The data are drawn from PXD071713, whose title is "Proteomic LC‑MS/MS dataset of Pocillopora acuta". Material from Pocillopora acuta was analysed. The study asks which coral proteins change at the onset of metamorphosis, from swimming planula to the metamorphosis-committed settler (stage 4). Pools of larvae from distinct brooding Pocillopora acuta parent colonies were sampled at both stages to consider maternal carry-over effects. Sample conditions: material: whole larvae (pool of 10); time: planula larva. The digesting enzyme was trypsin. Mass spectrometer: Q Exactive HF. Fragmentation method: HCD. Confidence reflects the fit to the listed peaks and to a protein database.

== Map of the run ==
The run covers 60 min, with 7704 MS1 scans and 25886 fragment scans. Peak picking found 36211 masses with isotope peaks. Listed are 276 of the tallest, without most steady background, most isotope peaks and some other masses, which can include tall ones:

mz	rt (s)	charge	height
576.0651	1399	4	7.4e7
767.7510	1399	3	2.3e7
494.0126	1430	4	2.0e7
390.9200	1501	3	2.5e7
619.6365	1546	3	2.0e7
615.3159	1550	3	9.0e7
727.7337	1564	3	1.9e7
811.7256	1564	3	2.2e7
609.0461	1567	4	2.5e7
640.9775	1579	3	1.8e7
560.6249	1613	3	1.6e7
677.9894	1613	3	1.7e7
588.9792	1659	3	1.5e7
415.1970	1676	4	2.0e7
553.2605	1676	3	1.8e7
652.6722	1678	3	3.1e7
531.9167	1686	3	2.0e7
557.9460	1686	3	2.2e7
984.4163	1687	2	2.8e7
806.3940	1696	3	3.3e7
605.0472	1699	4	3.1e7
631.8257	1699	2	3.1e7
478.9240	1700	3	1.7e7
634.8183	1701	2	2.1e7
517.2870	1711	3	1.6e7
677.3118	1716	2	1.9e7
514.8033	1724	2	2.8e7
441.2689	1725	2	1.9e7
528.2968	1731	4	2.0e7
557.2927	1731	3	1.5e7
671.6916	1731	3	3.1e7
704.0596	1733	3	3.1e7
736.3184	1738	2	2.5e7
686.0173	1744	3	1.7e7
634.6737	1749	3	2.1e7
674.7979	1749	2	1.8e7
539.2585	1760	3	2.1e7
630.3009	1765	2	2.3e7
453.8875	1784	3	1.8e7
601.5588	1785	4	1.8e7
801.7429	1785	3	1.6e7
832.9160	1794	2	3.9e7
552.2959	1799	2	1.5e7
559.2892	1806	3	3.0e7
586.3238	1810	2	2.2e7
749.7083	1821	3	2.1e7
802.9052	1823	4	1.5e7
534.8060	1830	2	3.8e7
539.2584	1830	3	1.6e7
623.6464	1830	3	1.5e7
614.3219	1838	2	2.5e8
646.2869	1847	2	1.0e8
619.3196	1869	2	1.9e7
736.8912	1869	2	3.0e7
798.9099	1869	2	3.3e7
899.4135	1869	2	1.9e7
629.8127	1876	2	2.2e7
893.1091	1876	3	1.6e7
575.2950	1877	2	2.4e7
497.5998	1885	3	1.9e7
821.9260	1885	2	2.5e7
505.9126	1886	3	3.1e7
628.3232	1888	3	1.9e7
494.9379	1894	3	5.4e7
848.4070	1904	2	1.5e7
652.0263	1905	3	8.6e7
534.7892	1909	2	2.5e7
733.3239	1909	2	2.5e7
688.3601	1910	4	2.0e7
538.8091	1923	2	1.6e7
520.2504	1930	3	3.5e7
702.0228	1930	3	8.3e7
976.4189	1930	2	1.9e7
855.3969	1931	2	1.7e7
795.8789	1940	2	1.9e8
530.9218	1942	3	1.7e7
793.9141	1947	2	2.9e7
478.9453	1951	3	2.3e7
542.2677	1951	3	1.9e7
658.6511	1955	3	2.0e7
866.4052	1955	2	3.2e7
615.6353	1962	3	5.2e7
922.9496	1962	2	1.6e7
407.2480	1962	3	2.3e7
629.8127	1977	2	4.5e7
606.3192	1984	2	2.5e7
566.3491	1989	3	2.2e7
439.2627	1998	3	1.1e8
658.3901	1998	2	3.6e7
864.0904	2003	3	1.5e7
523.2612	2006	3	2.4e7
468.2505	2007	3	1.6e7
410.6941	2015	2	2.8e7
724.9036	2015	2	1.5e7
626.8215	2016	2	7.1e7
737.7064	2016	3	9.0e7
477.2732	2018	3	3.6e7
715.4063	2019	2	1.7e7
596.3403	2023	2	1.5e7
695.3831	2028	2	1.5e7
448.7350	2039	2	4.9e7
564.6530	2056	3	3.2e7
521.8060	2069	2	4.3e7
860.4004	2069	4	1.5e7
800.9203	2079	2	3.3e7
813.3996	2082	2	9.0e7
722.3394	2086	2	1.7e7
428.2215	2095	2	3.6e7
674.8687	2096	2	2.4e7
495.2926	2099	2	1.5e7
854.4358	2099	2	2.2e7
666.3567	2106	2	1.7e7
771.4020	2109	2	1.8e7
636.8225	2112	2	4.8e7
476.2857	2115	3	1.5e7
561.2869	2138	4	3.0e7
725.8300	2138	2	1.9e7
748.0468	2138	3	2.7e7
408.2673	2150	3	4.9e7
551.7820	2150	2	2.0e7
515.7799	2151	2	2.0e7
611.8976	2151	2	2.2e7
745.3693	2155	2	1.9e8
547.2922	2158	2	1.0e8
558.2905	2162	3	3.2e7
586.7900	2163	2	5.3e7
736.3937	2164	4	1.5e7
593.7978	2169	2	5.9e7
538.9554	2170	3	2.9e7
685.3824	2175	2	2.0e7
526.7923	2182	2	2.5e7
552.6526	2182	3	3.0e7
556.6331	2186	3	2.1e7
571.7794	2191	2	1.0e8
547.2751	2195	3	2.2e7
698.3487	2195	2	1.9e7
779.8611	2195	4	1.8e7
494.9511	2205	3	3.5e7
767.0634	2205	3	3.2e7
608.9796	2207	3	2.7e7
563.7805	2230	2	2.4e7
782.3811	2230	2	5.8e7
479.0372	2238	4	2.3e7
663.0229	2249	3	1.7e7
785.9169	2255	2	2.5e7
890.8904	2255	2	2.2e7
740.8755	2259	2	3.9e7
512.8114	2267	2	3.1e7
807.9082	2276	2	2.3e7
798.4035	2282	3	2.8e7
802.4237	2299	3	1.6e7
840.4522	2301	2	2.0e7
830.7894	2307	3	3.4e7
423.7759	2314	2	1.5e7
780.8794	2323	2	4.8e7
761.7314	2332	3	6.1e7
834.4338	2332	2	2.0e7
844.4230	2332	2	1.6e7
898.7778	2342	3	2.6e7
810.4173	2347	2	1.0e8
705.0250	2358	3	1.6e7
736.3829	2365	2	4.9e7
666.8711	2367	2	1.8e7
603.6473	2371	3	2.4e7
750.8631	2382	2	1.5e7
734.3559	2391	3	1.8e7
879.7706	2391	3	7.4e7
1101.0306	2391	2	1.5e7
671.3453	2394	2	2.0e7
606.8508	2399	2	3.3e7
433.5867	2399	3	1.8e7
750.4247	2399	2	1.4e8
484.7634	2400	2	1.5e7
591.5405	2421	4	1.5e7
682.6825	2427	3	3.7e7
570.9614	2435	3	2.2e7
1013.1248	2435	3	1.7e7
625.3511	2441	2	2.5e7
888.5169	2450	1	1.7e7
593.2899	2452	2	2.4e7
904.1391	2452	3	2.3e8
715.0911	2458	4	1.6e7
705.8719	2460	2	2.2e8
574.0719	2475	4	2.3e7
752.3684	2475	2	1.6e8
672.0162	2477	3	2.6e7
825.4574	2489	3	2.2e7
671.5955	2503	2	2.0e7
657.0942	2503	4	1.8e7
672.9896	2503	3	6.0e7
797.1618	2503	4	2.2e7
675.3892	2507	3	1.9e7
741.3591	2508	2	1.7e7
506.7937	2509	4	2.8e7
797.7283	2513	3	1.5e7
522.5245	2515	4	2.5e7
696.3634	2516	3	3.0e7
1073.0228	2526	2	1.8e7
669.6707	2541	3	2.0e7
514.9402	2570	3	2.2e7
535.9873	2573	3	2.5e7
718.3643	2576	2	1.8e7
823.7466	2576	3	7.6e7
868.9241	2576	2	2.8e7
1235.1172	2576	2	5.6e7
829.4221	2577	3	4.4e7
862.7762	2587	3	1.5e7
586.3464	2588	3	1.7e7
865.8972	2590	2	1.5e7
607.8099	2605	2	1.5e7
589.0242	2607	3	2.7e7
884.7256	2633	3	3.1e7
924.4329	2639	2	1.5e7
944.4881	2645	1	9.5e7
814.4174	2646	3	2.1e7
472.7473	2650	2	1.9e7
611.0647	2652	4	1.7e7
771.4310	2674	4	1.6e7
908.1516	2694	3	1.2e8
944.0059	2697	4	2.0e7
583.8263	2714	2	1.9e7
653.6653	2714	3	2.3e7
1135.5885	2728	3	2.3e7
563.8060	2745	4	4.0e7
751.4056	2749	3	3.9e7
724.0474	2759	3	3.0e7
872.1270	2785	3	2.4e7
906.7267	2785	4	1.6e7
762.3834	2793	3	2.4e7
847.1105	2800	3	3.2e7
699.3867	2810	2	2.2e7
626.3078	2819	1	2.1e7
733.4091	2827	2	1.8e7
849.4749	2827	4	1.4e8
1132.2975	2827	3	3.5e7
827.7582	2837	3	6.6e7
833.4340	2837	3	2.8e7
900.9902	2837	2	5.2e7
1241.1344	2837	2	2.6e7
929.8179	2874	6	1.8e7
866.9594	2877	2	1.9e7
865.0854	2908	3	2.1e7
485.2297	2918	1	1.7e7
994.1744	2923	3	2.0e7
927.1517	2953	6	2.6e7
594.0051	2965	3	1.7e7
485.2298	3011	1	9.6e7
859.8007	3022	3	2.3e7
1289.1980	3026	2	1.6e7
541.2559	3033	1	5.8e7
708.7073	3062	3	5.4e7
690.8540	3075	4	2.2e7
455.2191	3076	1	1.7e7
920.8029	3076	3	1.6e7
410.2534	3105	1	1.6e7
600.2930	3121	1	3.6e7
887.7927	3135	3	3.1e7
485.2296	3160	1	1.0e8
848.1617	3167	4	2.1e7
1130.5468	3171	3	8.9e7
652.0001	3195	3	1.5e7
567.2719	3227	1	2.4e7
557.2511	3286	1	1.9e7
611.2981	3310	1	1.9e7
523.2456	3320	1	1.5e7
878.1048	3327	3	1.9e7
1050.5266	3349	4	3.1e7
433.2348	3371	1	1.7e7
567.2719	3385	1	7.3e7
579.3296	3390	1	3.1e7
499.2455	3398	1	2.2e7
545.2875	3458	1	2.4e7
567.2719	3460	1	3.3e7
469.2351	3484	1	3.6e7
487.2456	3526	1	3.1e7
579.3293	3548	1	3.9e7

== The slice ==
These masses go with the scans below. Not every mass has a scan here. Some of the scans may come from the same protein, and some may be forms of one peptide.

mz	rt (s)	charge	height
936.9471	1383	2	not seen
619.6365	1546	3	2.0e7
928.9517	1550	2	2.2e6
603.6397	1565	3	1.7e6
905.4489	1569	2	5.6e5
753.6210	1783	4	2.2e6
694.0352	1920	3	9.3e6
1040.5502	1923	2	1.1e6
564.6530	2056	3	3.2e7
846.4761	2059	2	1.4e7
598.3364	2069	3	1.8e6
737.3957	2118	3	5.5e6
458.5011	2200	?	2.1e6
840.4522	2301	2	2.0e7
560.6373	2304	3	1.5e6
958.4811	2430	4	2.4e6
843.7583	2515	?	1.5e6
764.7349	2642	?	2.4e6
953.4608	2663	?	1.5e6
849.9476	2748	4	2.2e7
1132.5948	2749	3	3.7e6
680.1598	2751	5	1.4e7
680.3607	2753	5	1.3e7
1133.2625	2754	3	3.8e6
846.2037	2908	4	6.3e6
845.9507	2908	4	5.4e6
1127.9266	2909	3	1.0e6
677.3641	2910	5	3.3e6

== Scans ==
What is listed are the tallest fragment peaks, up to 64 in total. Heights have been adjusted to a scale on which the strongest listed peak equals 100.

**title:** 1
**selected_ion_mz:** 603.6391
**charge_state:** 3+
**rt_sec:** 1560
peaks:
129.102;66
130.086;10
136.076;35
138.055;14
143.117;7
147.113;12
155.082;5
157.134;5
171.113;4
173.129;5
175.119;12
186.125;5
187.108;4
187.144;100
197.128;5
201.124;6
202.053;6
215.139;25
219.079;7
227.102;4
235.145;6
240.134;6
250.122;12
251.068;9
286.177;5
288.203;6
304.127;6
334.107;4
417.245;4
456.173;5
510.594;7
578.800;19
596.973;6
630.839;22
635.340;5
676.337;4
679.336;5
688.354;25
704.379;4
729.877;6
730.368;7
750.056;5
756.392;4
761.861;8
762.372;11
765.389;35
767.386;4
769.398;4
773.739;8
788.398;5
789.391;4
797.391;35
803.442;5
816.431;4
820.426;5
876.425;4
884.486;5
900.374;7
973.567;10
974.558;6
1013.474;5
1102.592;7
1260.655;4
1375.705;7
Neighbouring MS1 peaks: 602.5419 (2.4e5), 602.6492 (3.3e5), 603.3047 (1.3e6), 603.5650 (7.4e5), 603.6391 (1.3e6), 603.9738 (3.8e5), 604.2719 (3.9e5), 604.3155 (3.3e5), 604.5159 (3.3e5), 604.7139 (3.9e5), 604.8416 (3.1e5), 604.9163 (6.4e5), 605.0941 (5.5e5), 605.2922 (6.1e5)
Match: TIAM[+15.9949]DGTEGLVRGQICK at M+1, 90%
Source protein: ATP synthase subunit beta (pdam_00005794, A0A3M6UVD6, Pocillopora damicornis)
Explained peaks:
129.10 → y1-H2O
130.09 → y1-NH3
143.12 → int GL-CO
147.11 → y1
171.11 → int GL
187.14 → a2
197.13 → b2-H2O
215.14 → b2
219.08 → int AM[+15.9949]
250.12 → y2
286.18 → b3
334.11 → int AM[+15.9949]D
630.84 → y12++
679.34 → y13-H2O++
688.35 → y13++
704.38 → y6
729.88 → y14-CH4SO++
761.86 → y14++
765.39 → y15-CH4SO++
788.40 → y15-H2O++
797.39 → y15++
803.44 → y7
973.57 → y9
1102.59 → y10
1260.66 → y12
1375.71 → y13

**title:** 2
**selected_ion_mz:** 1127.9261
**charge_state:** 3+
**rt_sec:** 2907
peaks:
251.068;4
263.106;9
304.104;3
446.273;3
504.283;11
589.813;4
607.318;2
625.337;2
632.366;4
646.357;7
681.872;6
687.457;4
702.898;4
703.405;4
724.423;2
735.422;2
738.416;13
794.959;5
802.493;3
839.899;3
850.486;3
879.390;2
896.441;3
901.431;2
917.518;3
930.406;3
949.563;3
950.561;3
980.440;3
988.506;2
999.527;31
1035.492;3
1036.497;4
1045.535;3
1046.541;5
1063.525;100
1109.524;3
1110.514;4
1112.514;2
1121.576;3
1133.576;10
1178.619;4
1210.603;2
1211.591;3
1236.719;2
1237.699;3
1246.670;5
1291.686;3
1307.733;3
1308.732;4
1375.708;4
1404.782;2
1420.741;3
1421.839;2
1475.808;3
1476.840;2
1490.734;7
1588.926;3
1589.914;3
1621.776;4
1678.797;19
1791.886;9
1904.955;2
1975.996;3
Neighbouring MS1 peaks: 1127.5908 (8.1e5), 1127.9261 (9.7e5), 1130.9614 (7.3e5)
Match: ILQDHKSLQDIIAILGMDELSEDDKLTVAR at M+2, 99%
Source protein: ATP synthase subunit beta (pdam_00005794, A0A3M6UVD6, Pocillopora damicornis)
Explained peaks:
446.27 → y4
589.81 → b10++
607.32 → b5
646.36 → b11++
687.46 → y6
702.90 → b12++
703.41 → b12++ isotope
735.42 → b6
738.42 → b13++
794.96 → b14++
802.49 → y7
839.90 → y15++
896.44 → y16++
917.52 → y8
988.51 → y18++
1046.54 → y9
1121.58 → precursor-NH3+++
1133.58 → y10
1178.62 → b10
1246.67 → y11
1291.69 → b11
1375.71 → y12
1404.78 → b12
1475.81 → b13
1490.73 → y13
1588.93 → b14
1621.78 → y14
1678.80 → y15
1791.89 → y16
1904.96 → y17
1976.00 → y18

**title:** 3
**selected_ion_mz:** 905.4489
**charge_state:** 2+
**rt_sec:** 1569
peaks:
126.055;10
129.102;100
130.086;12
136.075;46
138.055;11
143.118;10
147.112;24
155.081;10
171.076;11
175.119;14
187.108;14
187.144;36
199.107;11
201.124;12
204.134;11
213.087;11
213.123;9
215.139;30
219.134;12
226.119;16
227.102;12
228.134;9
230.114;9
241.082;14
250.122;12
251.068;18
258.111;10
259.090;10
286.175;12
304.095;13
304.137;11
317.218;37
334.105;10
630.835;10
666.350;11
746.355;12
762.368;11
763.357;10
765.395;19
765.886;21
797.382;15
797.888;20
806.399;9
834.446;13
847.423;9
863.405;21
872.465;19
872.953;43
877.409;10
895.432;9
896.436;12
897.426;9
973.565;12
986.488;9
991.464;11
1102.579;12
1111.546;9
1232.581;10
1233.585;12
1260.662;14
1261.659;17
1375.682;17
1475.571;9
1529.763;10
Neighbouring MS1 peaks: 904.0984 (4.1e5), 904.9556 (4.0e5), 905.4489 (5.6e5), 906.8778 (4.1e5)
Match: TIAM[+15.9949]DGTEGLVRGQICK at M+2, 70%
Source protein: ATP synthase subunit beta (pdam_00005794, A0A3M6UVD6, Pocillopora damicornis), if the peptide is right
Explained peaks:
129.10 → y1-H2O
130.09 → y1-NH3
147.11 → y1
187.14 → a2
215.14 → b2
250.12 → y2
286.18 → b3
630.84 → y12++
797.38 → y15++
797.89 → y15++ isotope
973.57 → y9
1260.66 → y12
1261.66 → y12 isotope
1375.68 → y13
1529.76 → y15-CH4SO

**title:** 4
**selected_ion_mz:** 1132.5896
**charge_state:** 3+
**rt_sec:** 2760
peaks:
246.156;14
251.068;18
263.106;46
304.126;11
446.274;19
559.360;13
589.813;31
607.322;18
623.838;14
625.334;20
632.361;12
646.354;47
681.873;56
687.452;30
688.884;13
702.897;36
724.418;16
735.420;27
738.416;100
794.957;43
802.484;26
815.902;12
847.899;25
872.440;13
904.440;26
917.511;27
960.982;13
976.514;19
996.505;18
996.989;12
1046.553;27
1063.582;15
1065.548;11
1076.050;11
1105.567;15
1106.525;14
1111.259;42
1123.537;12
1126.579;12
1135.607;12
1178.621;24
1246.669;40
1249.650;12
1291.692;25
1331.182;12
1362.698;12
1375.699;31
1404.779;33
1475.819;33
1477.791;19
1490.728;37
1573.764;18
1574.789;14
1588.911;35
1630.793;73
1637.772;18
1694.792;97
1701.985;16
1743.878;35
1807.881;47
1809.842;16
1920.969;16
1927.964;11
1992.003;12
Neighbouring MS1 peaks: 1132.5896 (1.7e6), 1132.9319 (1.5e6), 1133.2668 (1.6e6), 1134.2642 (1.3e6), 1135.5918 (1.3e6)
Match: ILQDHKSLQDIIAILGM[Oxidation]DELSEDDKLTVAR, 90%
Source protein: ATP synthase subunit beta (pdam_00005794, A0A3M6UVD6, Pocillopora damicornis)
Explained peaks:
246.16 → y2
446.27 → y4
559.36 → y5
589.81 → b10++
607.32 → b5
623.84 → y11++
646.35 → b11++
687.45 → y6
702.90 → b12++
735.42 → b6
738.42 → b13++
794.96 → b14++
802.48 → y7
815.90 → y15-CH4SO++
847.90 → y15++
872.44 → y16-CH4SO++
904.44 → y16++
917.51 → y8
960.98 → y17++
996.51 → y18++
1046.55 → y9
1063.58 → b9
1111.26 → precursor-CH4SO+++
1126.58 → precursor-H2O+++
1178.62 → b10
1246.67 → y11
1291.69 → b11
1331.18 → y24++
1375.70 → y12
1404.78 → b12
1475.82 → b13
1490.73 → y13
1573.76 → y14-CH4SO
1588.91 → b14
1630.79 → y15-CH4SO
1637.77 → y14
1694.79 → y15
1701.99 → b15
1743.88 → y16-CH4SO
1807.88 → y16
1920.97 → y17
1992.00 → y18

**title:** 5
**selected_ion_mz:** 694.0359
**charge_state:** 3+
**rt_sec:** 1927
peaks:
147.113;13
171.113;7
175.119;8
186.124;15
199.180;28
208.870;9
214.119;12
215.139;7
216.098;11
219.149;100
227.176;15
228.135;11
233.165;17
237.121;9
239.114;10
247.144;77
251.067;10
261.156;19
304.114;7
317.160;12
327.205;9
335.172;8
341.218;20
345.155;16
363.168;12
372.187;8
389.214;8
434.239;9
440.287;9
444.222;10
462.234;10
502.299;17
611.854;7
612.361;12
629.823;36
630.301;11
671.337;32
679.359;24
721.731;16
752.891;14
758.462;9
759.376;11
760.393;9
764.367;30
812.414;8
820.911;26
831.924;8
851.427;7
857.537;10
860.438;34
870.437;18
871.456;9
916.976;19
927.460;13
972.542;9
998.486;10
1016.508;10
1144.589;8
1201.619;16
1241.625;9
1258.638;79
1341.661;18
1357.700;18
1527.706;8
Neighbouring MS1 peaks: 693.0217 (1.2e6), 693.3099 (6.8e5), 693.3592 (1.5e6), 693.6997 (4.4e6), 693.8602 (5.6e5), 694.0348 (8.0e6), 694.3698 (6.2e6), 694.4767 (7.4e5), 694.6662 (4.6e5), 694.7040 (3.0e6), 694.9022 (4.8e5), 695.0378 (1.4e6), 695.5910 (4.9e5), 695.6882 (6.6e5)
Match: IINVIGEPIDERGPVDTDK, 90%
Source protein: ATP synthase subunit beta (pdam_00005794, A0A3M6UVD6, Pocillopora damicornis)
Explained peaks:
147.11 → y1
199.18 → a2
227.18 → b2
327.21 → int INV
341.22 → b3
440.29 → b4
671.34 → y12++
764.37 → y14++
820.91 → y15++
870.44 → y16++
927.46 → y17++
998.49 → y9-H2O
1016.51 → y9
1341.66 → y12
1527.71 → y14

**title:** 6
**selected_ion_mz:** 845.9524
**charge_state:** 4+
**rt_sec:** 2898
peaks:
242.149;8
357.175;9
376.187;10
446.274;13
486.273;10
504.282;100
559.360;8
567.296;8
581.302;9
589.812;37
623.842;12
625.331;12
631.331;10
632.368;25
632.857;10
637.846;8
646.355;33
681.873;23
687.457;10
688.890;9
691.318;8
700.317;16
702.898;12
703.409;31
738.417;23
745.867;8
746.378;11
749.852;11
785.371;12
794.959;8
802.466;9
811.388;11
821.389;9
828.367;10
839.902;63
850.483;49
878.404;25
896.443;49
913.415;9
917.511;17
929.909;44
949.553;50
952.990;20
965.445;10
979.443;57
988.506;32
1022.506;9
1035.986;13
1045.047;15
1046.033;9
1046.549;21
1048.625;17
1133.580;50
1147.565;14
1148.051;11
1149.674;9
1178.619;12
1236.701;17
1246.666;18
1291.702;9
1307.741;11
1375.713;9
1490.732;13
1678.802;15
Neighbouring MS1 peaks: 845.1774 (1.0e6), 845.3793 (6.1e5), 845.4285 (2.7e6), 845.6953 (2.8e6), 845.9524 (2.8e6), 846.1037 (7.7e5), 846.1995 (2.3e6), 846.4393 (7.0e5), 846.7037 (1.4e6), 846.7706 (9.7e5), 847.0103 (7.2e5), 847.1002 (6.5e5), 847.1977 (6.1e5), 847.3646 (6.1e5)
Match: ILQDHKSLQDIIAILGMDELSEDDKLTVAR at M+1, 99%
Source protein: ATP synthase subunit beta (pdam_00005794, A0A3M6UVD6, Pocillopora damicornis)
Explained peaks:
242.15 → int LQ
357.18 → int LQD
446.27 → y4
559.36 → y5
567.30 → y10++
581.30 → b10-NH3++
589.81 → b10++
623.84 → y11++
637.85 → b11-NH3++
646.36 → b11++
687.46 → y6
702.90 → b12++
738.42 → b13++
745.87 → y13++
794.96 → b14++
811.39 → y14++
839.90 → y15++
896.44 → y16++
917.51 → y8
952.99 → y17++
988.51 → y18++
1045.05 → y19++
1046.55 → y9
1133.58 → y10
1178.62 → b10
1246.67 → y11
1291.70 → b11
1375.71 → y12
1490.73 → y13
1678.80 → y15

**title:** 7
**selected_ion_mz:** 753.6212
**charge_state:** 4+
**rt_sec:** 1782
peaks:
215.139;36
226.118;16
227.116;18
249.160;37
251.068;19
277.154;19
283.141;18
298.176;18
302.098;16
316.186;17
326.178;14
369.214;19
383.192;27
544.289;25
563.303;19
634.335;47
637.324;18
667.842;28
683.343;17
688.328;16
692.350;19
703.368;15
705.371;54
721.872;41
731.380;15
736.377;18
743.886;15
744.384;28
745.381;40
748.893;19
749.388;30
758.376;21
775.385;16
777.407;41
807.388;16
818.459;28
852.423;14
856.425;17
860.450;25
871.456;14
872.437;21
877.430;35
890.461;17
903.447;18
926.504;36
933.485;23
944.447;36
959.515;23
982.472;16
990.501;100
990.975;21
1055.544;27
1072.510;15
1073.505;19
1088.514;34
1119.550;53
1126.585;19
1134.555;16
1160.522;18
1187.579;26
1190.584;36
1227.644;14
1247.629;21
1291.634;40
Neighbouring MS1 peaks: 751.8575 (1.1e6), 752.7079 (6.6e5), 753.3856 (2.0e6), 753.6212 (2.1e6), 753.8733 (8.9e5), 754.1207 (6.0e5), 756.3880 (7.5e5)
Match: PAVDPLDSTSRIM[Oxidation]DPNVVGQEHYEVAR, 65%
Source protein: ATP synthase subunit beta (pdam_00005794, A0A3M6UVD6, Pocillopora damicornis), if the peptide is right
Explained peaks:
383.19 → b4
637.32 → y5
749.39 → y13++
903.45 → y7
982.47 → b19-NH3++
990.98 → b19++
1088.51 → y9
1119.55 → b21++
1187.58 → y10

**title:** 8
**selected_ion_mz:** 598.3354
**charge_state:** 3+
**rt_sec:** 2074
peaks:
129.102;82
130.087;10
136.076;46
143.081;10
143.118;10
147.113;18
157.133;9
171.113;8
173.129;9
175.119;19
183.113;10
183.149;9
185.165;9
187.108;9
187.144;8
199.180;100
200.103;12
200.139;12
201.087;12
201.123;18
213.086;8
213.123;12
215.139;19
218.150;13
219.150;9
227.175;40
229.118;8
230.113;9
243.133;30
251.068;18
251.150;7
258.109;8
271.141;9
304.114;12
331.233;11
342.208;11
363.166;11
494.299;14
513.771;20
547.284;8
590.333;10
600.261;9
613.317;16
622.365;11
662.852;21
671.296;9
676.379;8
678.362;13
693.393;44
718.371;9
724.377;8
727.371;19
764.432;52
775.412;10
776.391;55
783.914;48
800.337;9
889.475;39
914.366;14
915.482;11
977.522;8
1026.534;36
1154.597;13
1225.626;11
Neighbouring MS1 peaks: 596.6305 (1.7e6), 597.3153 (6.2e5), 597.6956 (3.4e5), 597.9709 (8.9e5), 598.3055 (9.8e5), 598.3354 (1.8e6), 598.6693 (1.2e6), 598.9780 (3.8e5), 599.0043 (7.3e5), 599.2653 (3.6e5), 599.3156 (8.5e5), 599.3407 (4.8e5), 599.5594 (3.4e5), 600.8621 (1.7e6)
Match: LILEVAQHLGENTVRT, 99%
Source protein: ATP synthase subunit beta (pdam_00005794, A0A3M6UVD6, Pocillopora damicornis)
Explained peaks:
199.18 → a2
227.18 → b2
513.77 → y9++
590.33 → y5
613.32 → y11++
662.85 → y12++
718.37 → y13-H2O++
727.37 → y13++
776.39 → y7
783.91 → y14++
889.48 → y8
1026.53 → y9
1154.60 → y10
1225.63 → y11

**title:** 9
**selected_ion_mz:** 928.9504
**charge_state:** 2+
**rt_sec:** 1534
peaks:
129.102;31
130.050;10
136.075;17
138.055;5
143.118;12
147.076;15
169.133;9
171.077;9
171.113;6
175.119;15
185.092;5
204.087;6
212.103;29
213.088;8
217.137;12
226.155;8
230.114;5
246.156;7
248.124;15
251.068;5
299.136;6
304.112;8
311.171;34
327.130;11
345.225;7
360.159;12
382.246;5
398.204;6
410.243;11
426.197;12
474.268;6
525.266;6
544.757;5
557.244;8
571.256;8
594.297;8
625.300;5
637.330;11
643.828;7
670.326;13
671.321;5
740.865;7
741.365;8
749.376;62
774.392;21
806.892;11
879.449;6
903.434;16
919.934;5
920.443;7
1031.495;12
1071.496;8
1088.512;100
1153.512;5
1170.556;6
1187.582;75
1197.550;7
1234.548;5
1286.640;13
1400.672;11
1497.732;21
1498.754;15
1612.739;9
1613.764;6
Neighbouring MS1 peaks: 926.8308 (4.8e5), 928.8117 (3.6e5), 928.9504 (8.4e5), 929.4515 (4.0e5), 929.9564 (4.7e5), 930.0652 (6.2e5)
Match: IMDPNVVGQEHYEVAR, 99%
Source protein: ATP synthase subunit beta (pdam_00005794, A0A3M6UVD6, Pocillopora damicornis)
Explained peaks:
136.08 → Y immonium
143.12 → int VA-CO
171.11 → int VA
175.12 → y1
185.09 → int DP-CO
212.10 → int PN
213.09 → int DP
217.14 → a2
246.16 → y2
311.17 → int PNV
327.13 → int DPN
345.23 → y3
360.16 → b3
410.24 → int PNVV
426.20 → int DPNV
474.27 → y4
544.76 → y9++
571.26 → b5
594.30 → y10++
637.33 → y5
643.83 → y11++
670.33 → b6
740.87 → y13-NH3++
741.37 → y13-NH3++ isotope
749.38 → y13++
774.39 → y6
806.89 → y14++
903.43 → y7
920.44 → precursor-NH3++
1031.50 → y8
1071.50 → y9-NH3
1088.51 → y9
1170.56 → y10-NH3
1187.58 → y10
1286.64 → y11
1497.73 → y13

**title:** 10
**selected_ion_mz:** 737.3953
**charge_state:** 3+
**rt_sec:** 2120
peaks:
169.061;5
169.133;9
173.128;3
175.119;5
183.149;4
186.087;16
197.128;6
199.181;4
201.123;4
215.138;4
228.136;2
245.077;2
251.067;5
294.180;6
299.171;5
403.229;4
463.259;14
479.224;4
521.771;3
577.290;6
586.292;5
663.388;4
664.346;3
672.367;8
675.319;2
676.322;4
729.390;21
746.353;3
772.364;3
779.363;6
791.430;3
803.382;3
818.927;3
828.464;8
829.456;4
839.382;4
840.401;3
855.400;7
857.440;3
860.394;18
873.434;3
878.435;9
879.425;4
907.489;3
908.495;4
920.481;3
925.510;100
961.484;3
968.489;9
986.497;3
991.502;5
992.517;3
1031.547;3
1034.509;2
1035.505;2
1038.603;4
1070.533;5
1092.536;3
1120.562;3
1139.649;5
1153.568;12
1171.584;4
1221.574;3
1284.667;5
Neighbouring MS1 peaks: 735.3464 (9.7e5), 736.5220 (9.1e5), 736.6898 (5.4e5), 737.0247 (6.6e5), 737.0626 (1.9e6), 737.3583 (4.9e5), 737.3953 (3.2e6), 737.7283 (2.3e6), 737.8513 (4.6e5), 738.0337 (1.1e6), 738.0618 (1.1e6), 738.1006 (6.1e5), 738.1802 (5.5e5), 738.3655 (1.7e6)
Match: GQICKDTGGPITIPVGPETLGR at M+1, 90%
Source protein: ATP synthase subunit beta (pdam_00005794, A0A3M6UVD6, Pocillopora damicornis)
Explained peaks:
169.06 → b2-NH3
169.13 → int PV-CO
175.12 → y1
186.09 → b2
197.13 → int PV
215.14 → int IT
299.17 → b3
463.26 → y9++
479.22 → b10++
577.29 → b12-H2O++
586.29 → b12++
672.37 → y6
729.39 → y7
746.35 → b7
803.38 → b8
828.46 → y8
860.39 → b9
907.49 → y9-H2O
908.50 → y9-NH3
925.51 → y9
1038.60 → y10
1070.53 → b11
1139.65 → y11
1153.57 → b12-H2O
1171.58 → b12
1284.67 → b13

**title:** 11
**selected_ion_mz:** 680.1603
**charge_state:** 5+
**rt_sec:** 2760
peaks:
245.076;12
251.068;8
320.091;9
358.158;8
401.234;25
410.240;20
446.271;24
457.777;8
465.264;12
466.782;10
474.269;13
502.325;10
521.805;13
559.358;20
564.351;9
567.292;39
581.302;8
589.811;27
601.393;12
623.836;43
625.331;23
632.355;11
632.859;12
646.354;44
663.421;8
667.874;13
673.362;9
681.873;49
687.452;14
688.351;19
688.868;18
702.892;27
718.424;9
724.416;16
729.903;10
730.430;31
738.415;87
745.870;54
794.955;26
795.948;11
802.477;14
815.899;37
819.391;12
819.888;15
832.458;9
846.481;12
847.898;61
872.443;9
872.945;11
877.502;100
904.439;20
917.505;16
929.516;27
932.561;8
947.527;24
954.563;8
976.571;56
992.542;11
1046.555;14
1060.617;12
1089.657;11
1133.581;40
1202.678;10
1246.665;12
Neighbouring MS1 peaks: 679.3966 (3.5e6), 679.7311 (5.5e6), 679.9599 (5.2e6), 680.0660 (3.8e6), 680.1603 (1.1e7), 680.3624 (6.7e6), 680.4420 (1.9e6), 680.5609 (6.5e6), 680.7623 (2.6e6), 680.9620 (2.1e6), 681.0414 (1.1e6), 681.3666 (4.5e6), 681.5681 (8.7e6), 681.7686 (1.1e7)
Match: ILQDHKSLQDIIAILGM[Oxidation]DELSEDDKLTVAR at M+1, 99%
Source protein: ATP synthase subunit beta (pdam_00005794, A0A3M6UVD6, Pocillopora damicornis)
Explained peaks:
245.08 → int DE
320.09 → int GM[Oxidation]D
358.16 → int DEL
446.27 → y4
559.36 → y5
567.29 → y10++
581.30 → b10-NH3++
589.81 → b10++
623.84 → y11++
646.35 → b11++
687.45 → y6
688.35 → y12++
702.89 → b12++
729.90 → b13-NH3++
738.42 → b13++
745.87 → y13++
794.96 → b14++
802.48 → y7
815.90 → y15-CH4SO++
819.39 → y14++
819.89 → y14++ isotope
847.90 → y15++
872.44 → y16-CH4SO++
872.95 → y16-CH4SO++ isotope
904.44 → y16++
917.51 → y8
1046.56 → y9
1133.58 → y10
1246.67 → y11

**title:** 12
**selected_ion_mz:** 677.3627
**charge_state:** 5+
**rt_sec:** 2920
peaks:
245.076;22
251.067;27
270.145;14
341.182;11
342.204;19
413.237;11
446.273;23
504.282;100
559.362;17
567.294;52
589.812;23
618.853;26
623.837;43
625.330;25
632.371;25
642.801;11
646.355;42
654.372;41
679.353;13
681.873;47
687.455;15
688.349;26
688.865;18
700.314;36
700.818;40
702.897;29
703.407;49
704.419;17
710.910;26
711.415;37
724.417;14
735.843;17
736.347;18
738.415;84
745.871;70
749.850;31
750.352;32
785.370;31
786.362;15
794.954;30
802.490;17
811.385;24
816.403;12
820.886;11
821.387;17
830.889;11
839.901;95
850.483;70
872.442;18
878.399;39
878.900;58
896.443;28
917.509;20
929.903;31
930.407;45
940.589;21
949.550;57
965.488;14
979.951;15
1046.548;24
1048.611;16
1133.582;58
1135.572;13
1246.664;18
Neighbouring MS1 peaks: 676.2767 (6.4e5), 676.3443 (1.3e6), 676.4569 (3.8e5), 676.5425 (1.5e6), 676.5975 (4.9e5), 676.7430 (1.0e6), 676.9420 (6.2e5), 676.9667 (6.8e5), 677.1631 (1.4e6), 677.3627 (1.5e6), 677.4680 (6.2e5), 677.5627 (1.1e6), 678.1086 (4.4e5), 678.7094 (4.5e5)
Match: ILQDHKSLQDIIAILGMDELSEDDKLTVAR at M+3, 99%
Source protein: ATP synthase subunit beta (pdam_00005794, A0A3M6UVD6, Pocillopora damicornis)
Explained peaks:
342.20 → int DII
413.24 → int DIIA
446.27 → y4
559.36 → y5
567.29 → y10++
589.81 → b10++
623.84 → y11++
646.36 → b11++
679.35 → y12-H2O++
687.46 → y6
702.90 → b12++
738.42 → b13++
745.87 → y13++
794.95 → b14++
811.39 → y14++
830.89 → y15-H2O++
839.90 → y15++
896.44 → y16++
917.51 → y8
1046.55 → y9
1133.58 → y10
1246.66 → y11

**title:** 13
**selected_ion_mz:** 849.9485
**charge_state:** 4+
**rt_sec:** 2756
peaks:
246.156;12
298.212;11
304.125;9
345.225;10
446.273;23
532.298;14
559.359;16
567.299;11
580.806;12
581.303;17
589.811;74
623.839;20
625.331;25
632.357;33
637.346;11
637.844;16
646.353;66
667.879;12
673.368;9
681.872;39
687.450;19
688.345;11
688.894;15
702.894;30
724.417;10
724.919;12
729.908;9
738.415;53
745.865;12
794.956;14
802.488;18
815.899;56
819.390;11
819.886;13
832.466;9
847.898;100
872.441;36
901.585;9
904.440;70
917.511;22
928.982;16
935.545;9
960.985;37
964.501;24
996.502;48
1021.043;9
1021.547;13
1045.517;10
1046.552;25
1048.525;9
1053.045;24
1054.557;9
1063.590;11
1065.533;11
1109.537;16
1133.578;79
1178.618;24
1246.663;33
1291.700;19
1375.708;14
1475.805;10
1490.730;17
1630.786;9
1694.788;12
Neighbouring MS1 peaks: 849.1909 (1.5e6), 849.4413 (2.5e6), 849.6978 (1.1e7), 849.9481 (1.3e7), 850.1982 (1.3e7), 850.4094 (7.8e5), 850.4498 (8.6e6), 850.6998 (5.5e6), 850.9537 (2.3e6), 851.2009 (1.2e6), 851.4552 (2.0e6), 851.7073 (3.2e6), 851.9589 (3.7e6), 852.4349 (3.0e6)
Match: ILQDHKSLQDIIAILGM[Oxidation]DELSEDDKLTVAR at M+1, 99%
Source protein: ATP synthase subunit beta (pdam_00005794, A0A3M6UVD6, Pocillopora damicornis)
Explained peaks:
246.16 → y2
298.21 → int IIA
345.23 → y3
446.27 → y4
532.30 → b9++
559.36 → y5
567.30 → y10++
580.81 → b10-H2O++
581.30 → b10-NH3++
589.81 → b10++
623.84 → y11++
637.35 → b11-H2O++
637.84 → b11-NH3++
646.35 → b11++
687.45 → y6
702.89 → b12++
729.91 → b13-NH3++
738.42 → b13++
745.87 → y13++
794.96 → b14++
815.90 → y15-CH4SO++
819.39 → y14++
819.89 → y14++ isotope
847.90 → y15++
872.44 → y16-CH4SO++
904.44 → y16++
917.51 → y8
928.98 → y17-CH4SO++
960.99 → y17++
964.50 → y18-CH4SO++
996.50 → y18++
1021.04 → y19-CH4SO++
1021.55 → y19-CH4SO++ isotope
1046.55 → y9
1053.05 → y19++
1063.59 → b9
1133.58 → y10
1178.62 → b10
1246.66 → y11
1291.70 → b11
1375.71 → y12
1490.73 → y13
1630.79 → y15-CH4SO
1694.79 → y15

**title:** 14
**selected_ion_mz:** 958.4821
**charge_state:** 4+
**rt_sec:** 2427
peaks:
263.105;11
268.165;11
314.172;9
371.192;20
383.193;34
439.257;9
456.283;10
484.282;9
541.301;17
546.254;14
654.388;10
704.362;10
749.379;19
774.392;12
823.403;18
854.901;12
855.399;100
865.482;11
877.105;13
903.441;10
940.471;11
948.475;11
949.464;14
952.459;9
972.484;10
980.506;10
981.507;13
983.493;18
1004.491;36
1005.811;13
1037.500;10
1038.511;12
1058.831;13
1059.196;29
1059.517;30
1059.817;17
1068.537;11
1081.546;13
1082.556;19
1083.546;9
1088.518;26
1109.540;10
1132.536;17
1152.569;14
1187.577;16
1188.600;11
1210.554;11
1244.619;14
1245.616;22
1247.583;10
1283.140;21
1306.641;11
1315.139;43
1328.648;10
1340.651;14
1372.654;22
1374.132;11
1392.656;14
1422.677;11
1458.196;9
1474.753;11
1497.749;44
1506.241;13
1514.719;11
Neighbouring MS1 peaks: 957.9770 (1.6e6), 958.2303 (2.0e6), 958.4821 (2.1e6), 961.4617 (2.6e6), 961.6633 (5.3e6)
Match: GIAELGIYPAVDPLDSTSRIM[Oxidation]DPNVVGQEHYEVAR at M+3, 90%
Source protein: ATP synthase subunit beta (pdam_00005794, A0A3M6UVD6, Pocillopora damicornis)
Explained peaks:
268.17 → int PAV
314.17 → int IAE
371.19 → b4
383.19 → int PAVD
456.28 → a5
484.28 → b5
541.30 → b6
654.39 → b7
749.38 → y13++
774.39 → y6
877.11 → y23+++
903.44 → y7
948.48 → y25+++
1004.49 → y27+++
1058.83 → y28+++
1088.52 → y9
1152.57 → y20++
1187.58 → y10
1283.14 → y23-CH4SO++
1306.64 → y23-NH3++
1315.14 → y23++
1340.65 → y24-CH4SO++
1372.65 → y24++
1497.75 → y13
1506.24 → y27++

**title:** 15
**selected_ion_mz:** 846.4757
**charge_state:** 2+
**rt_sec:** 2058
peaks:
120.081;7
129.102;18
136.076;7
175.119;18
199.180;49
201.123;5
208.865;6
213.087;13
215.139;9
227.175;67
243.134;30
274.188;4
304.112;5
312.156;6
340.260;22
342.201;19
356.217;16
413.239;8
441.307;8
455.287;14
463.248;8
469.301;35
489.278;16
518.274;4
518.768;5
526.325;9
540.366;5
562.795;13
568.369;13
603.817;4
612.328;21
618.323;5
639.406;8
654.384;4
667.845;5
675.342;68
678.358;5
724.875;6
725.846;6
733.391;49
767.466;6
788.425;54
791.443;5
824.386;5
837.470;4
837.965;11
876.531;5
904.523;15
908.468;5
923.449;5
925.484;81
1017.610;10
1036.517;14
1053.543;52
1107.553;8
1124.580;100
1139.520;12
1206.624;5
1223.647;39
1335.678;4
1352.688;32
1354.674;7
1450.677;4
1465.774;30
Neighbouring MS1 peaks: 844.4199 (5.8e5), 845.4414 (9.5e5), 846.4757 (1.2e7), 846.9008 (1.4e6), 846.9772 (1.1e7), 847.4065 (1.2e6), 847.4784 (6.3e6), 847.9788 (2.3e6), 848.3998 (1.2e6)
Compared with scan 8, this peptide measures about 101.05 Da lighter. The peaks in common include that scan's b2. Shifted by that mass, divided by the ion's charge: scan 8's y5 to 489.28 (y4 here), y7 to 675.34 (y6 here), y8 to 788.43 (y7 here), y9 to 925.48 (y8 here), y9++ to 463.25 (y8++ here).
Match: LILEVAQHLGENTVR, 99%
Source protein: ATP synthase subunit beta (pdam_00005794, A0A3M6UVD6, Pocillopora damicornis)
Explained peaks:
175.12 → y1
199.18 → a2
201.12 → int TV
215.14 → int LE-CO
227.18 → b2
243.13 → int LE
274.19 → y2
340.26 → b3
342.20 → int LEV
356.22 → int ILE
413.24 → int LEVA
441.31 → a4
455.29 → int ILEV
463.25 → y8++
469.30 → b4
489.28 → y4
518.27 → y9-H2O++
562.80 → y10++
568.37 → b5
603.82 → y11-NH3++
612.33 → y11++
618.32 → y5
639.41 → b6
667.85 → y12-H2O++
675.34 → y6
724.88 → y13-NH3++
733.39 → y13++
767.47 → b7
788.43 → y7
837.47 → precursor-H2O++
837.97 → precursor-NH3++
876.53 → a8
904.52 → b8
925.48 → y8
1017.61 → b9
1036.52 → y9-NH3
1053.54 → y9
1107.55 → y10-NH3
1124.58 → y10
1206.62 → y11-NH3
1223.65 → y11
1352.69 → y12
1465.77 → y13

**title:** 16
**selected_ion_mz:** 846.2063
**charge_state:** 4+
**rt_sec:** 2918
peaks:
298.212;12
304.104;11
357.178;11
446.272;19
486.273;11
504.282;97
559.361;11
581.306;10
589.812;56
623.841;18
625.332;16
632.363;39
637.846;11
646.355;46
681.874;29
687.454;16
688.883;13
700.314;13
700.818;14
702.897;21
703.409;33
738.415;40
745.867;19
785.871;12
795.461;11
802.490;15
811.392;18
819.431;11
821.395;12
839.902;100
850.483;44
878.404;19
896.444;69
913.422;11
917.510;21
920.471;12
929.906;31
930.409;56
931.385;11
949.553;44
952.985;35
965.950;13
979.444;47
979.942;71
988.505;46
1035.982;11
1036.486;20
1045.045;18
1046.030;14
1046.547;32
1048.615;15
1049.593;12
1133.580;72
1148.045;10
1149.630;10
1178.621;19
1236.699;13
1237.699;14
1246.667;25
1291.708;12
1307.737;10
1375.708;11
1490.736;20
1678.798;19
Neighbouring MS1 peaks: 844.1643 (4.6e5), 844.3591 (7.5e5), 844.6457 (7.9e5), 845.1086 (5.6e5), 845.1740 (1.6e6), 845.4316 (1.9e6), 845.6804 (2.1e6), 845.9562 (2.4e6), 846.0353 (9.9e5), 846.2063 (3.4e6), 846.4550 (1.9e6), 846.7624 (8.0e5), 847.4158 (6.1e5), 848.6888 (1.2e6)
Match: ILQDHKSLQDIIAILGMDELSEDDKLTVAR at M+2, 99%
Source protein: ATP synthase subunit beta (pdam_00005794, A0A3M6UVD6, Pocillopora damicornis)
Explained peaks:
298.21 → int IIA
357.18 → int LQD
446.27 → y4
559.36 → y5
581.31 → b10-NH3++
589.81 → b10++
623.84 → y11++
637.85 → b11-NH3++
646.36 → b11++
687.45 → y6
702.90 → b12++
738.42 → b13++
745.87 → y13++
811.39 → y14++
839.90 → y15++
896.44 → y16++
917.51 → y8
952.99 → y17++
988.51 → y18++
1045.05 → y19++
1046.55 → y9
1133.58 → y10
1178.62 → b10
1246.67 → y11
1291.71 → b11
1375.71 → y12
1490.74 → y13
1678.80 → y15

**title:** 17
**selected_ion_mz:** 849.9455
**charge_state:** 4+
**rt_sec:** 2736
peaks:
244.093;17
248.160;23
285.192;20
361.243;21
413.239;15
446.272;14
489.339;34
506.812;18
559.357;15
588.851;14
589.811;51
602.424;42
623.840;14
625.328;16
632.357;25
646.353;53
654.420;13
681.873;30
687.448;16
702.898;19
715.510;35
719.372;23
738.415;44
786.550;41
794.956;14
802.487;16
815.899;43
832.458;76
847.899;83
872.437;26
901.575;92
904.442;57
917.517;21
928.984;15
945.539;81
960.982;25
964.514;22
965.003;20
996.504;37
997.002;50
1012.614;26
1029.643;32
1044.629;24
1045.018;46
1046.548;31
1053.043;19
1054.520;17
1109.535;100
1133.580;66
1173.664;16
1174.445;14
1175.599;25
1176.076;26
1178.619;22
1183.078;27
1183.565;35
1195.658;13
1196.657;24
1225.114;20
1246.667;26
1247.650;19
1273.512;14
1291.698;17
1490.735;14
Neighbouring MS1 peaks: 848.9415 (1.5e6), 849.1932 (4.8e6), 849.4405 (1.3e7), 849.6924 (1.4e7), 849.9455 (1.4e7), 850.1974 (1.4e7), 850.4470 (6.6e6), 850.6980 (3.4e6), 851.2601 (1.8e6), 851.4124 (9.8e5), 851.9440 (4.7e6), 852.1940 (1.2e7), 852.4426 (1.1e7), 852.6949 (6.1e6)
Match: ILQDHKSLQDIIAILGM[Oxidation]DELSEDDKLTVAR at M+1, 99%
Source protein: ATP synthase subunit beta (pdam_00005794, A0A3M6UVD6, Pocillopora damicornis)
Explained peaks:
413.24 → int DIIA
446.27 → y4
559.36 → y5
589.81 → b10++
623.84 → y11++
646.35 → b11++
687.45 → y6
702.90 → b12++
738.42 → b13++
794.96 → b14++
802.49 → y7
815.90 → y15-CH4SO++
847.90 → y15++
872.44 → y16-CH4SO++
904.44 → y16++
928.98 → y17-CH4SO++
960.98 → y17++
996.50 → y18++
997.00 → y18++ isotope
1046.55 → y9
1053.04 → y19++
1133.58 → y10
1178.62 → b10
1246.67 → y11
1291.70 → b11
1490.74 → y13

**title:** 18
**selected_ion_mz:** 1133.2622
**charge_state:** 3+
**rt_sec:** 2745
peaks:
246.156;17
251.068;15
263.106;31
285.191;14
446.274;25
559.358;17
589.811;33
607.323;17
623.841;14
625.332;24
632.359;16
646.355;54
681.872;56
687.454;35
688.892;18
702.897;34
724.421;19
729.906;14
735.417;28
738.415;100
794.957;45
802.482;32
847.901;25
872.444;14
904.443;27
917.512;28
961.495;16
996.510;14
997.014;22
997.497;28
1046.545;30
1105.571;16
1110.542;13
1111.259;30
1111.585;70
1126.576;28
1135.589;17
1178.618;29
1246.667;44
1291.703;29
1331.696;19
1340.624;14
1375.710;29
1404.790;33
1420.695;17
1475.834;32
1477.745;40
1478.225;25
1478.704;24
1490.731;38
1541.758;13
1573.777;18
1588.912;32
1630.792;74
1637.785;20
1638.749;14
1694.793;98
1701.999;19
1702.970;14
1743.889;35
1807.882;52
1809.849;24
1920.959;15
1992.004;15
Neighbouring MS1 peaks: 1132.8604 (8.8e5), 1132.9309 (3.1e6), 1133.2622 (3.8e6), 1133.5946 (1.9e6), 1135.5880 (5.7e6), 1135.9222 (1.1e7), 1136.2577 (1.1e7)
Match: ILQDHKSLQDIIAILGM[Oxidation]DELSEDDKLTVAR at M+2, 99%
Source protein: ATP synthase subunit beta (pdam_00005794, A0A3M6UVD6, Pocillopora damicornis)
Explained peaks:
246.16 → y2
446.27 → y4
559.36 → y5
589.81 → b10++
607.32 → b5
623.84 → y11++
646.36 → b11++
687.45 → y6
702.90 → b12++
729.91 → b13-NH3++
735.42 → b6
738.42 → b13++
794.96 → b14++
802.48 → y7
847.90 → y15++
872.44 → y16-CH4SO++
904.44 → y16++
917.51 → y8
996.51 → y18++
997.01 → y18++ isotope
1046.55 → y9
1111.26 → precursor-CH4SO+++
1111.59 → precursor-CH4SO+++ isotope
1178.62 → b10
1246.67 → y11
1291.70 → b11
1375.71 → y12
1404.79 → b12
1475.83 → b13
1490.73 → y13
1573.78 → y14-CH4SO
1588.91 → b14
1630.79 → y15-CH4SO
1637.79 → y14
1694.79 → y15
1702.00 → b15
1743.89 → y16-CH4SO
1807.88 → y16
1920.96 → y17
1992.00 → y18

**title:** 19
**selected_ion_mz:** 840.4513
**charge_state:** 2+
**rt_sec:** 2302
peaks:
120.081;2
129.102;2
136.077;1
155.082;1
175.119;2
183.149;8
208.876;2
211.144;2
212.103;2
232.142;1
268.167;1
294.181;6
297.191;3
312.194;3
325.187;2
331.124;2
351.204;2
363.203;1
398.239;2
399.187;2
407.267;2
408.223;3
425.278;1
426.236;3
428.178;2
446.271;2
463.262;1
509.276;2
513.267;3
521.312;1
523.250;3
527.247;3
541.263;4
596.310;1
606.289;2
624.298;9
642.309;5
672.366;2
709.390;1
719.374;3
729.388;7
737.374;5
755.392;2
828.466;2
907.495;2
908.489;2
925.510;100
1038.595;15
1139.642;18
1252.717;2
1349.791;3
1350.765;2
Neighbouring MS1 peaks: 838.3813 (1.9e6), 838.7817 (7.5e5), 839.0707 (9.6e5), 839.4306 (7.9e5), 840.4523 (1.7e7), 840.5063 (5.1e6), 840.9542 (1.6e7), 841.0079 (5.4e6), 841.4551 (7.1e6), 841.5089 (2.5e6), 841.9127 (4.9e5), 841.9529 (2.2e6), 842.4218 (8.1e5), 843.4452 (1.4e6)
Match: DTGGPITIPVGPETLGR, 99%
Source protein: ATP synthase subunit beta (pdam_00005794, A0A3M6UVD6, Pocillopora damicornis)
Explained peaks:
155.08 → int GP
175.12 → y1
183.15 → int PI-CO
211.14 → int PI
212.10 → int GGP
232.14 → y2
268.17 → int GPI
294.18 → int PIT-H2O
312.19 → int PIT
325.19 → int GGPI
331.12 → b4
351.20 → int PVGP
425.28 → int PITI
428.18 → b5
446.27 → y4
463.26 → y9++
513.27 → a6
523.25 → b6-H2O
541.26 → b6
624.30 → b7-H2O
642.31 → b7
672.37 → y6
729.39 → y7
737.37 → b8-H2O
755.39 → b8
828.47 → y8
907.50 → y9-H2O
908.49 → y9-NH3
925.51 → y9
1038.60 → y10
1139.64 → y11
1252.72 → y12
1349.79 → y13

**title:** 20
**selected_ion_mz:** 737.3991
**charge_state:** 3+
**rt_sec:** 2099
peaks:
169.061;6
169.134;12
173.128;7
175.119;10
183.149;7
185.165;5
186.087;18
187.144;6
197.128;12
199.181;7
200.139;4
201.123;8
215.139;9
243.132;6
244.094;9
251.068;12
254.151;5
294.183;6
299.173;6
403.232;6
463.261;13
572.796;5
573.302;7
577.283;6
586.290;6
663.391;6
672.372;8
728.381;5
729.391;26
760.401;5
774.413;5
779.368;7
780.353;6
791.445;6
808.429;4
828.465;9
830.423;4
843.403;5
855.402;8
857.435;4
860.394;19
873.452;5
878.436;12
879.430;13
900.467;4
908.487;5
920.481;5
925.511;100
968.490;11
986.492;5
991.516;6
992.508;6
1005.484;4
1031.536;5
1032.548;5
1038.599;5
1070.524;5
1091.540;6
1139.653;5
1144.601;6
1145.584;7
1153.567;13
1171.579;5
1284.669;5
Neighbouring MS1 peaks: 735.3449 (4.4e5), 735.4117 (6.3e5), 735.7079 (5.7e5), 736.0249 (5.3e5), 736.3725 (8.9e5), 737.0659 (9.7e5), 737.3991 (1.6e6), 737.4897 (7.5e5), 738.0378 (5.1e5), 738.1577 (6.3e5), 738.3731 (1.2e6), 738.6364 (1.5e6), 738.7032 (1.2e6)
Match: GQICKDTGGPITIPVGPETLGR at M+1, 90%
Source protein: ATP synthase subunit beta (pdam_00005794, A0A3M6UVD6, Pocillopora damicornis)
Explained peaks:
169.06 → b2-NH3
169.13 → int PV-CO
175.12 → y1
186.09 → b2
187.14 → int IT-CO
197.13 → int PV
215.14 → int IT
254.15 → int PVG
299.17 → b3
463.26 → y9++
577.28 → b12-H2O++
586.29 → b12++
672.37 → y6
729.39 → y7
760.40 → b16-H2O++
828.47 → y8
860.39 → b9
873.45 → b18-H2O++
908.49 → y9-NH3
925.51 → y9
1038.60 → y10
1070.52 → b11
1139.65 → y11
1153.57 → b12-H2O
1171.58 → b12
1284.67 → b13

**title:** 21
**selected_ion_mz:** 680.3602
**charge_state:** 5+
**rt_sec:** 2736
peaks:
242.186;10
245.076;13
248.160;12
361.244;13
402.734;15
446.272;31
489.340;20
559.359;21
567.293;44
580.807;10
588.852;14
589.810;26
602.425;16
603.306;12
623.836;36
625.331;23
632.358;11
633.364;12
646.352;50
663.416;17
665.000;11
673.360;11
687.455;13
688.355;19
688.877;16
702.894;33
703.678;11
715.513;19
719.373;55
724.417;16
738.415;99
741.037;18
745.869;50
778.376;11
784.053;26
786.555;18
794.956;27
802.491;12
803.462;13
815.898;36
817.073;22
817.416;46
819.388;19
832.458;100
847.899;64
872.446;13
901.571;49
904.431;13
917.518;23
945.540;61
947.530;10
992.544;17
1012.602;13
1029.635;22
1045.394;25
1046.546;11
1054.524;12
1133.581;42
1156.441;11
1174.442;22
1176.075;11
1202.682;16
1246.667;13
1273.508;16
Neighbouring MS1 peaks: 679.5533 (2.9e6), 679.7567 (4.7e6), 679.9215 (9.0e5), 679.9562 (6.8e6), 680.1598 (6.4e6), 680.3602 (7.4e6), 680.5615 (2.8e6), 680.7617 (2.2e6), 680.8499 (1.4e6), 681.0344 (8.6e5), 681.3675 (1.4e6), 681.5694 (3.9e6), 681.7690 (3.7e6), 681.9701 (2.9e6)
Match: ILQDHKSLQDIIAILGM[Oxidation]DELSEDDKLTVAR at M+2, 99%
Source protein: ATP synthase subunit beta (pdam_00005794, A0A3M6UVD6, Pocillopora damicornis)
Explained peaks:
242.19 → int KL
245.08 → int DE
446.27 → y4
559.36 → y5
567.29 → y10++
580.81 → b10-H2O++
589.81 → b10++
623.84 → y11++
646.35 → b11++
687.46 → y6
688.36 → y12++
702.89 → b12++
738.42 → b13++
745.87 → y13++
794.96 → b14++
815.90 → y15-CH4SO++
819.39 → y14++
847.90 → y15++
872.45 → y16-CH4SO++
904.43 → y16++
917.52 → y8
1046.55 → y9
1133.58 → y10
1246.67 → y11

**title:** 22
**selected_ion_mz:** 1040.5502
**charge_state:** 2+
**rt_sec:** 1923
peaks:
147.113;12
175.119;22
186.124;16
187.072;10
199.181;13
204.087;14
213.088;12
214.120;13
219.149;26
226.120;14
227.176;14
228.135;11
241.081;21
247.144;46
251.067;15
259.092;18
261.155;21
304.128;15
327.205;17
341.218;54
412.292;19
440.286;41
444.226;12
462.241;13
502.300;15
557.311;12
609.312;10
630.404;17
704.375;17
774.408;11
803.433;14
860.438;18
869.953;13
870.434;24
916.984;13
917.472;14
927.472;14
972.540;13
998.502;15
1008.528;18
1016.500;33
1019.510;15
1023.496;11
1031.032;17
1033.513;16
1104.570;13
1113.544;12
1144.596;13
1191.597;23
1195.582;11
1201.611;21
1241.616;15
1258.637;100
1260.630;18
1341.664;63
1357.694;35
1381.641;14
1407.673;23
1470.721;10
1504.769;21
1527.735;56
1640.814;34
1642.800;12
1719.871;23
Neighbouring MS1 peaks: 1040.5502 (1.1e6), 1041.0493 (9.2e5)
Same neutral mass as scan 5, at another charge and at about the same time. The peaks in common include that scan's b2, b3, b4, y1, y9, y12, y14 and y17++.
Match: IINVIGEPIDERGPVDTDK, 90%
Source protein: ATP synthase subunit beta (pdam_00005794, A0A3M6UVD6, Pocillopora damicornis)
Explained peaks:
147.11 → y1
199.18 → a2
227.18 → b2
327.21 → int INV
341.22 → b3
412.29 → a4
440.29 → b4
927.47 → y17++
1016.50 → y9
1341.66 → y12
1470.72 → y13
1527.74 → y14
1640.81 → y15

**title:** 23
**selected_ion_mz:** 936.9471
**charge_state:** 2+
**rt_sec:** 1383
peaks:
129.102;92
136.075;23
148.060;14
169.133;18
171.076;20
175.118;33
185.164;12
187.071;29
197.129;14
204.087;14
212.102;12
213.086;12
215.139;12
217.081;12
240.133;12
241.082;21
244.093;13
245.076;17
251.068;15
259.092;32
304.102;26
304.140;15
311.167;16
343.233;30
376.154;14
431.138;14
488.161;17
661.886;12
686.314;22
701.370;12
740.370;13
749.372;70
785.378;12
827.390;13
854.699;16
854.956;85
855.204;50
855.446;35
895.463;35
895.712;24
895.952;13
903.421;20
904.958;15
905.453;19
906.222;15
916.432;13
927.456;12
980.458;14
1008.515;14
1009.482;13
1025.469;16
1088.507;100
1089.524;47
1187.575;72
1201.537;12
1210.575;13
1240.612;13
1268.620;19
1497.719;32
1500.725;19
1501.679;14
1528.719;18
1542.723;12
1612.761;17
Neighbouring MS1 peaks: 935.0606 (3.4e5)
Against scan 9, this peptide measures about 15.99 Da heavier. Shared peaks include that scan's y1, y7, y9, y10 and y13++. Moved by the same mass: scan 9's b3 to 376.15, b6 to 686.31.
Match: IM[Oxidation]DPNVVGQEHYEVAR, 90%
Source protein: ATP synthase subunit beta (pdam_00005794, A0A3M6UVD6, Pocillopora damicornis)
Explained peaks:
136.08 → Y immonium
175.12 → y1
197.13 → b2-CH4SO
311.17 → int PNV
376.15 → b3
686.31 → b6
740.37 → y13-H2O++
749.37 → y13++
785.38 → b7
903.42 → y7
1088.51 → y9
1187.58 → y10
1268.62 → y11-H2O
1612.76 → y14

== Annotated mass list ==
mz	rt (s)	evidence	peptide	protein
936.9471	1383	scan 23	IM[Oxidation]DPNVVGQEHYEVAR	ATP synthase subunit beta (A0A3M6UVD6)
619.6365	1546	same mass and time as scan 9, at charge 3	IMDPNVVGQEHYEVAR	ATP synthase subunit beta (A0A3M6UVD6)
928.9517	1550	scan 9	IMDPNVVGQEHYEVAR	ATP synthase subunit beta (A0A3M6UVD6)
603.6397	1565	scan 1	TIAM[+15.9949]DGTEGLVRGQICK at M+1	ATP synthase subunit beta (A0A3M6UVD6)
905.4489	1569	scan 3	TIAM[+15.9949]DGTEGLVRGQICK at M+2 (uncertain)	ATP synthase subunit beta (A0A3M6UVD6), if the peptide is right
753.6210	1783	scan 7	PAVDPLDSTSRIM[Oxidation]DPNVVGQEHYEVAR (uncertain)	ATP synthase subunit beta (A0A3M6UVD6), if the peptide is right
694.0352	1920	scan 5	IINVIGEPIDERGPVDTDK	ATP synthase subunit beta (A0A3M6UVD6)
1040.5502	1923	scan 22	IINVIGEPIDERGPVDTDK	ATP synthase subunit beta (A0A3M6UVD6)
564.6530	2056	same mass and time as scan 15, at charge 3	LILEVAQHLGENTVR	ATP synthase subunit beta (A0A3M6UVD6)
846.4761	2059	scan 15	LILEVAQHLGENTVR	ATP synthase subunit beta (A0A3M6UVD6)
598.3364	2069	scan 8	LILEVAQHLGENTVRT	ATP synthase subunit beta (A0A3M6UVD6)
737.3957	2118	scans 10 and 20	GQICKDTGGPITIPVGPETLGR at M+1	ATP synthase subunit beta (A0A3M6UVD6)
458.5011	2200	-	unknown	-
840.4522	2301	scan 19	DTGGPITIPVGPETLGR	ATP synthase subunit beta (A0A3M6UVD6)
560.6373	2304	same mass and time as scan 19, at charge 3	DTGGPITIPVGPETLGR	ATP synthase subunit beta (A0A3M6UVD6)
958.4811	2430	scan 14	GIAELGIYPAVDPLDSTSRIM[Oxidation]DPNVVGQEHYEVAR at M+3	ATP synthase subunit beta (A0A3M6UVD6)
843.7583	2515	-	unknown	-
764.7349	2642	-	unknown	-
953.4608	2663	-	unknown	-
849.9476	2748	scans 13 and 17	ILQDHKSLQDIIAILGM[Oxidation]DELSEDDKLTVAR at M+1	ATP synthase subunit beta (A0A3M6UVD6)
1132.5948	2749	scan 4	ILQDHKSLQDIIAILGM[Oxidation]DELSEDDKLTVAR	ATP synthase subunit beta (A0A3M6UVD6)
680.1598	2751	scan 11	ILQDHKSLQDIIAILGM[Oxidation]DELSEDDKLTVAR at M+1	ATP synthase subunit beta (A0A3M6UVD6)
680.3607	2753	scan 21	ILQDHKSLQDIIAILGM[Oxidation]DELSEDDKLTVAR at M+2	ATP synthase subunit beta (A0A3M6UVD6)
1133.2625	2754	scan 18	ILQDHKSLQDIIAILGM[Oxidation]DELSEDDKLTVAR at M+2	ATP synthase subunit beta (A0A3M6UVD6)
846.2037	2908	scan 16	ILQDHKSLQDIIAILGMDELSEDDKLTVAR at M+2	ATP synthase subunit beta (A0A3M6UVD6)
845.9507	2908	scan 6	ILQDHKSLQDIIAILGMDELSEDDKLTVAR at M+1	ATP synthase subunit beta (A0A3M6UVD6)
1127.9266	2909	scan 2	ILQDHKSLQDIIAILGMDELSEDDKLTVAR at M+2	ATP synthase subunit beta (A0A3M6UVD6)
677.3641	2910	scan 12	ILQDHKSLQDIIAILGMDELSEDDKLTVAR at M+3	ATP synthase subunit beta (A0A3M6UVD6)

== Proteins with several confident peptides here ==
- Scans 1, 2, 4, 5, 6, 8, 9, 10, 11, 12, 13, 14, 15, 16, 17, 18, 19, 20, 21, 22 and 23: 9 peptides of ATP synthase subunit beta (pdam_00005794, A0A3M6UVD6, Pocillopora damicornis). These scans cover residues 109-176, 402-436 and 441-470 of its 542 residues. Scans 3 and 7 may belong here too.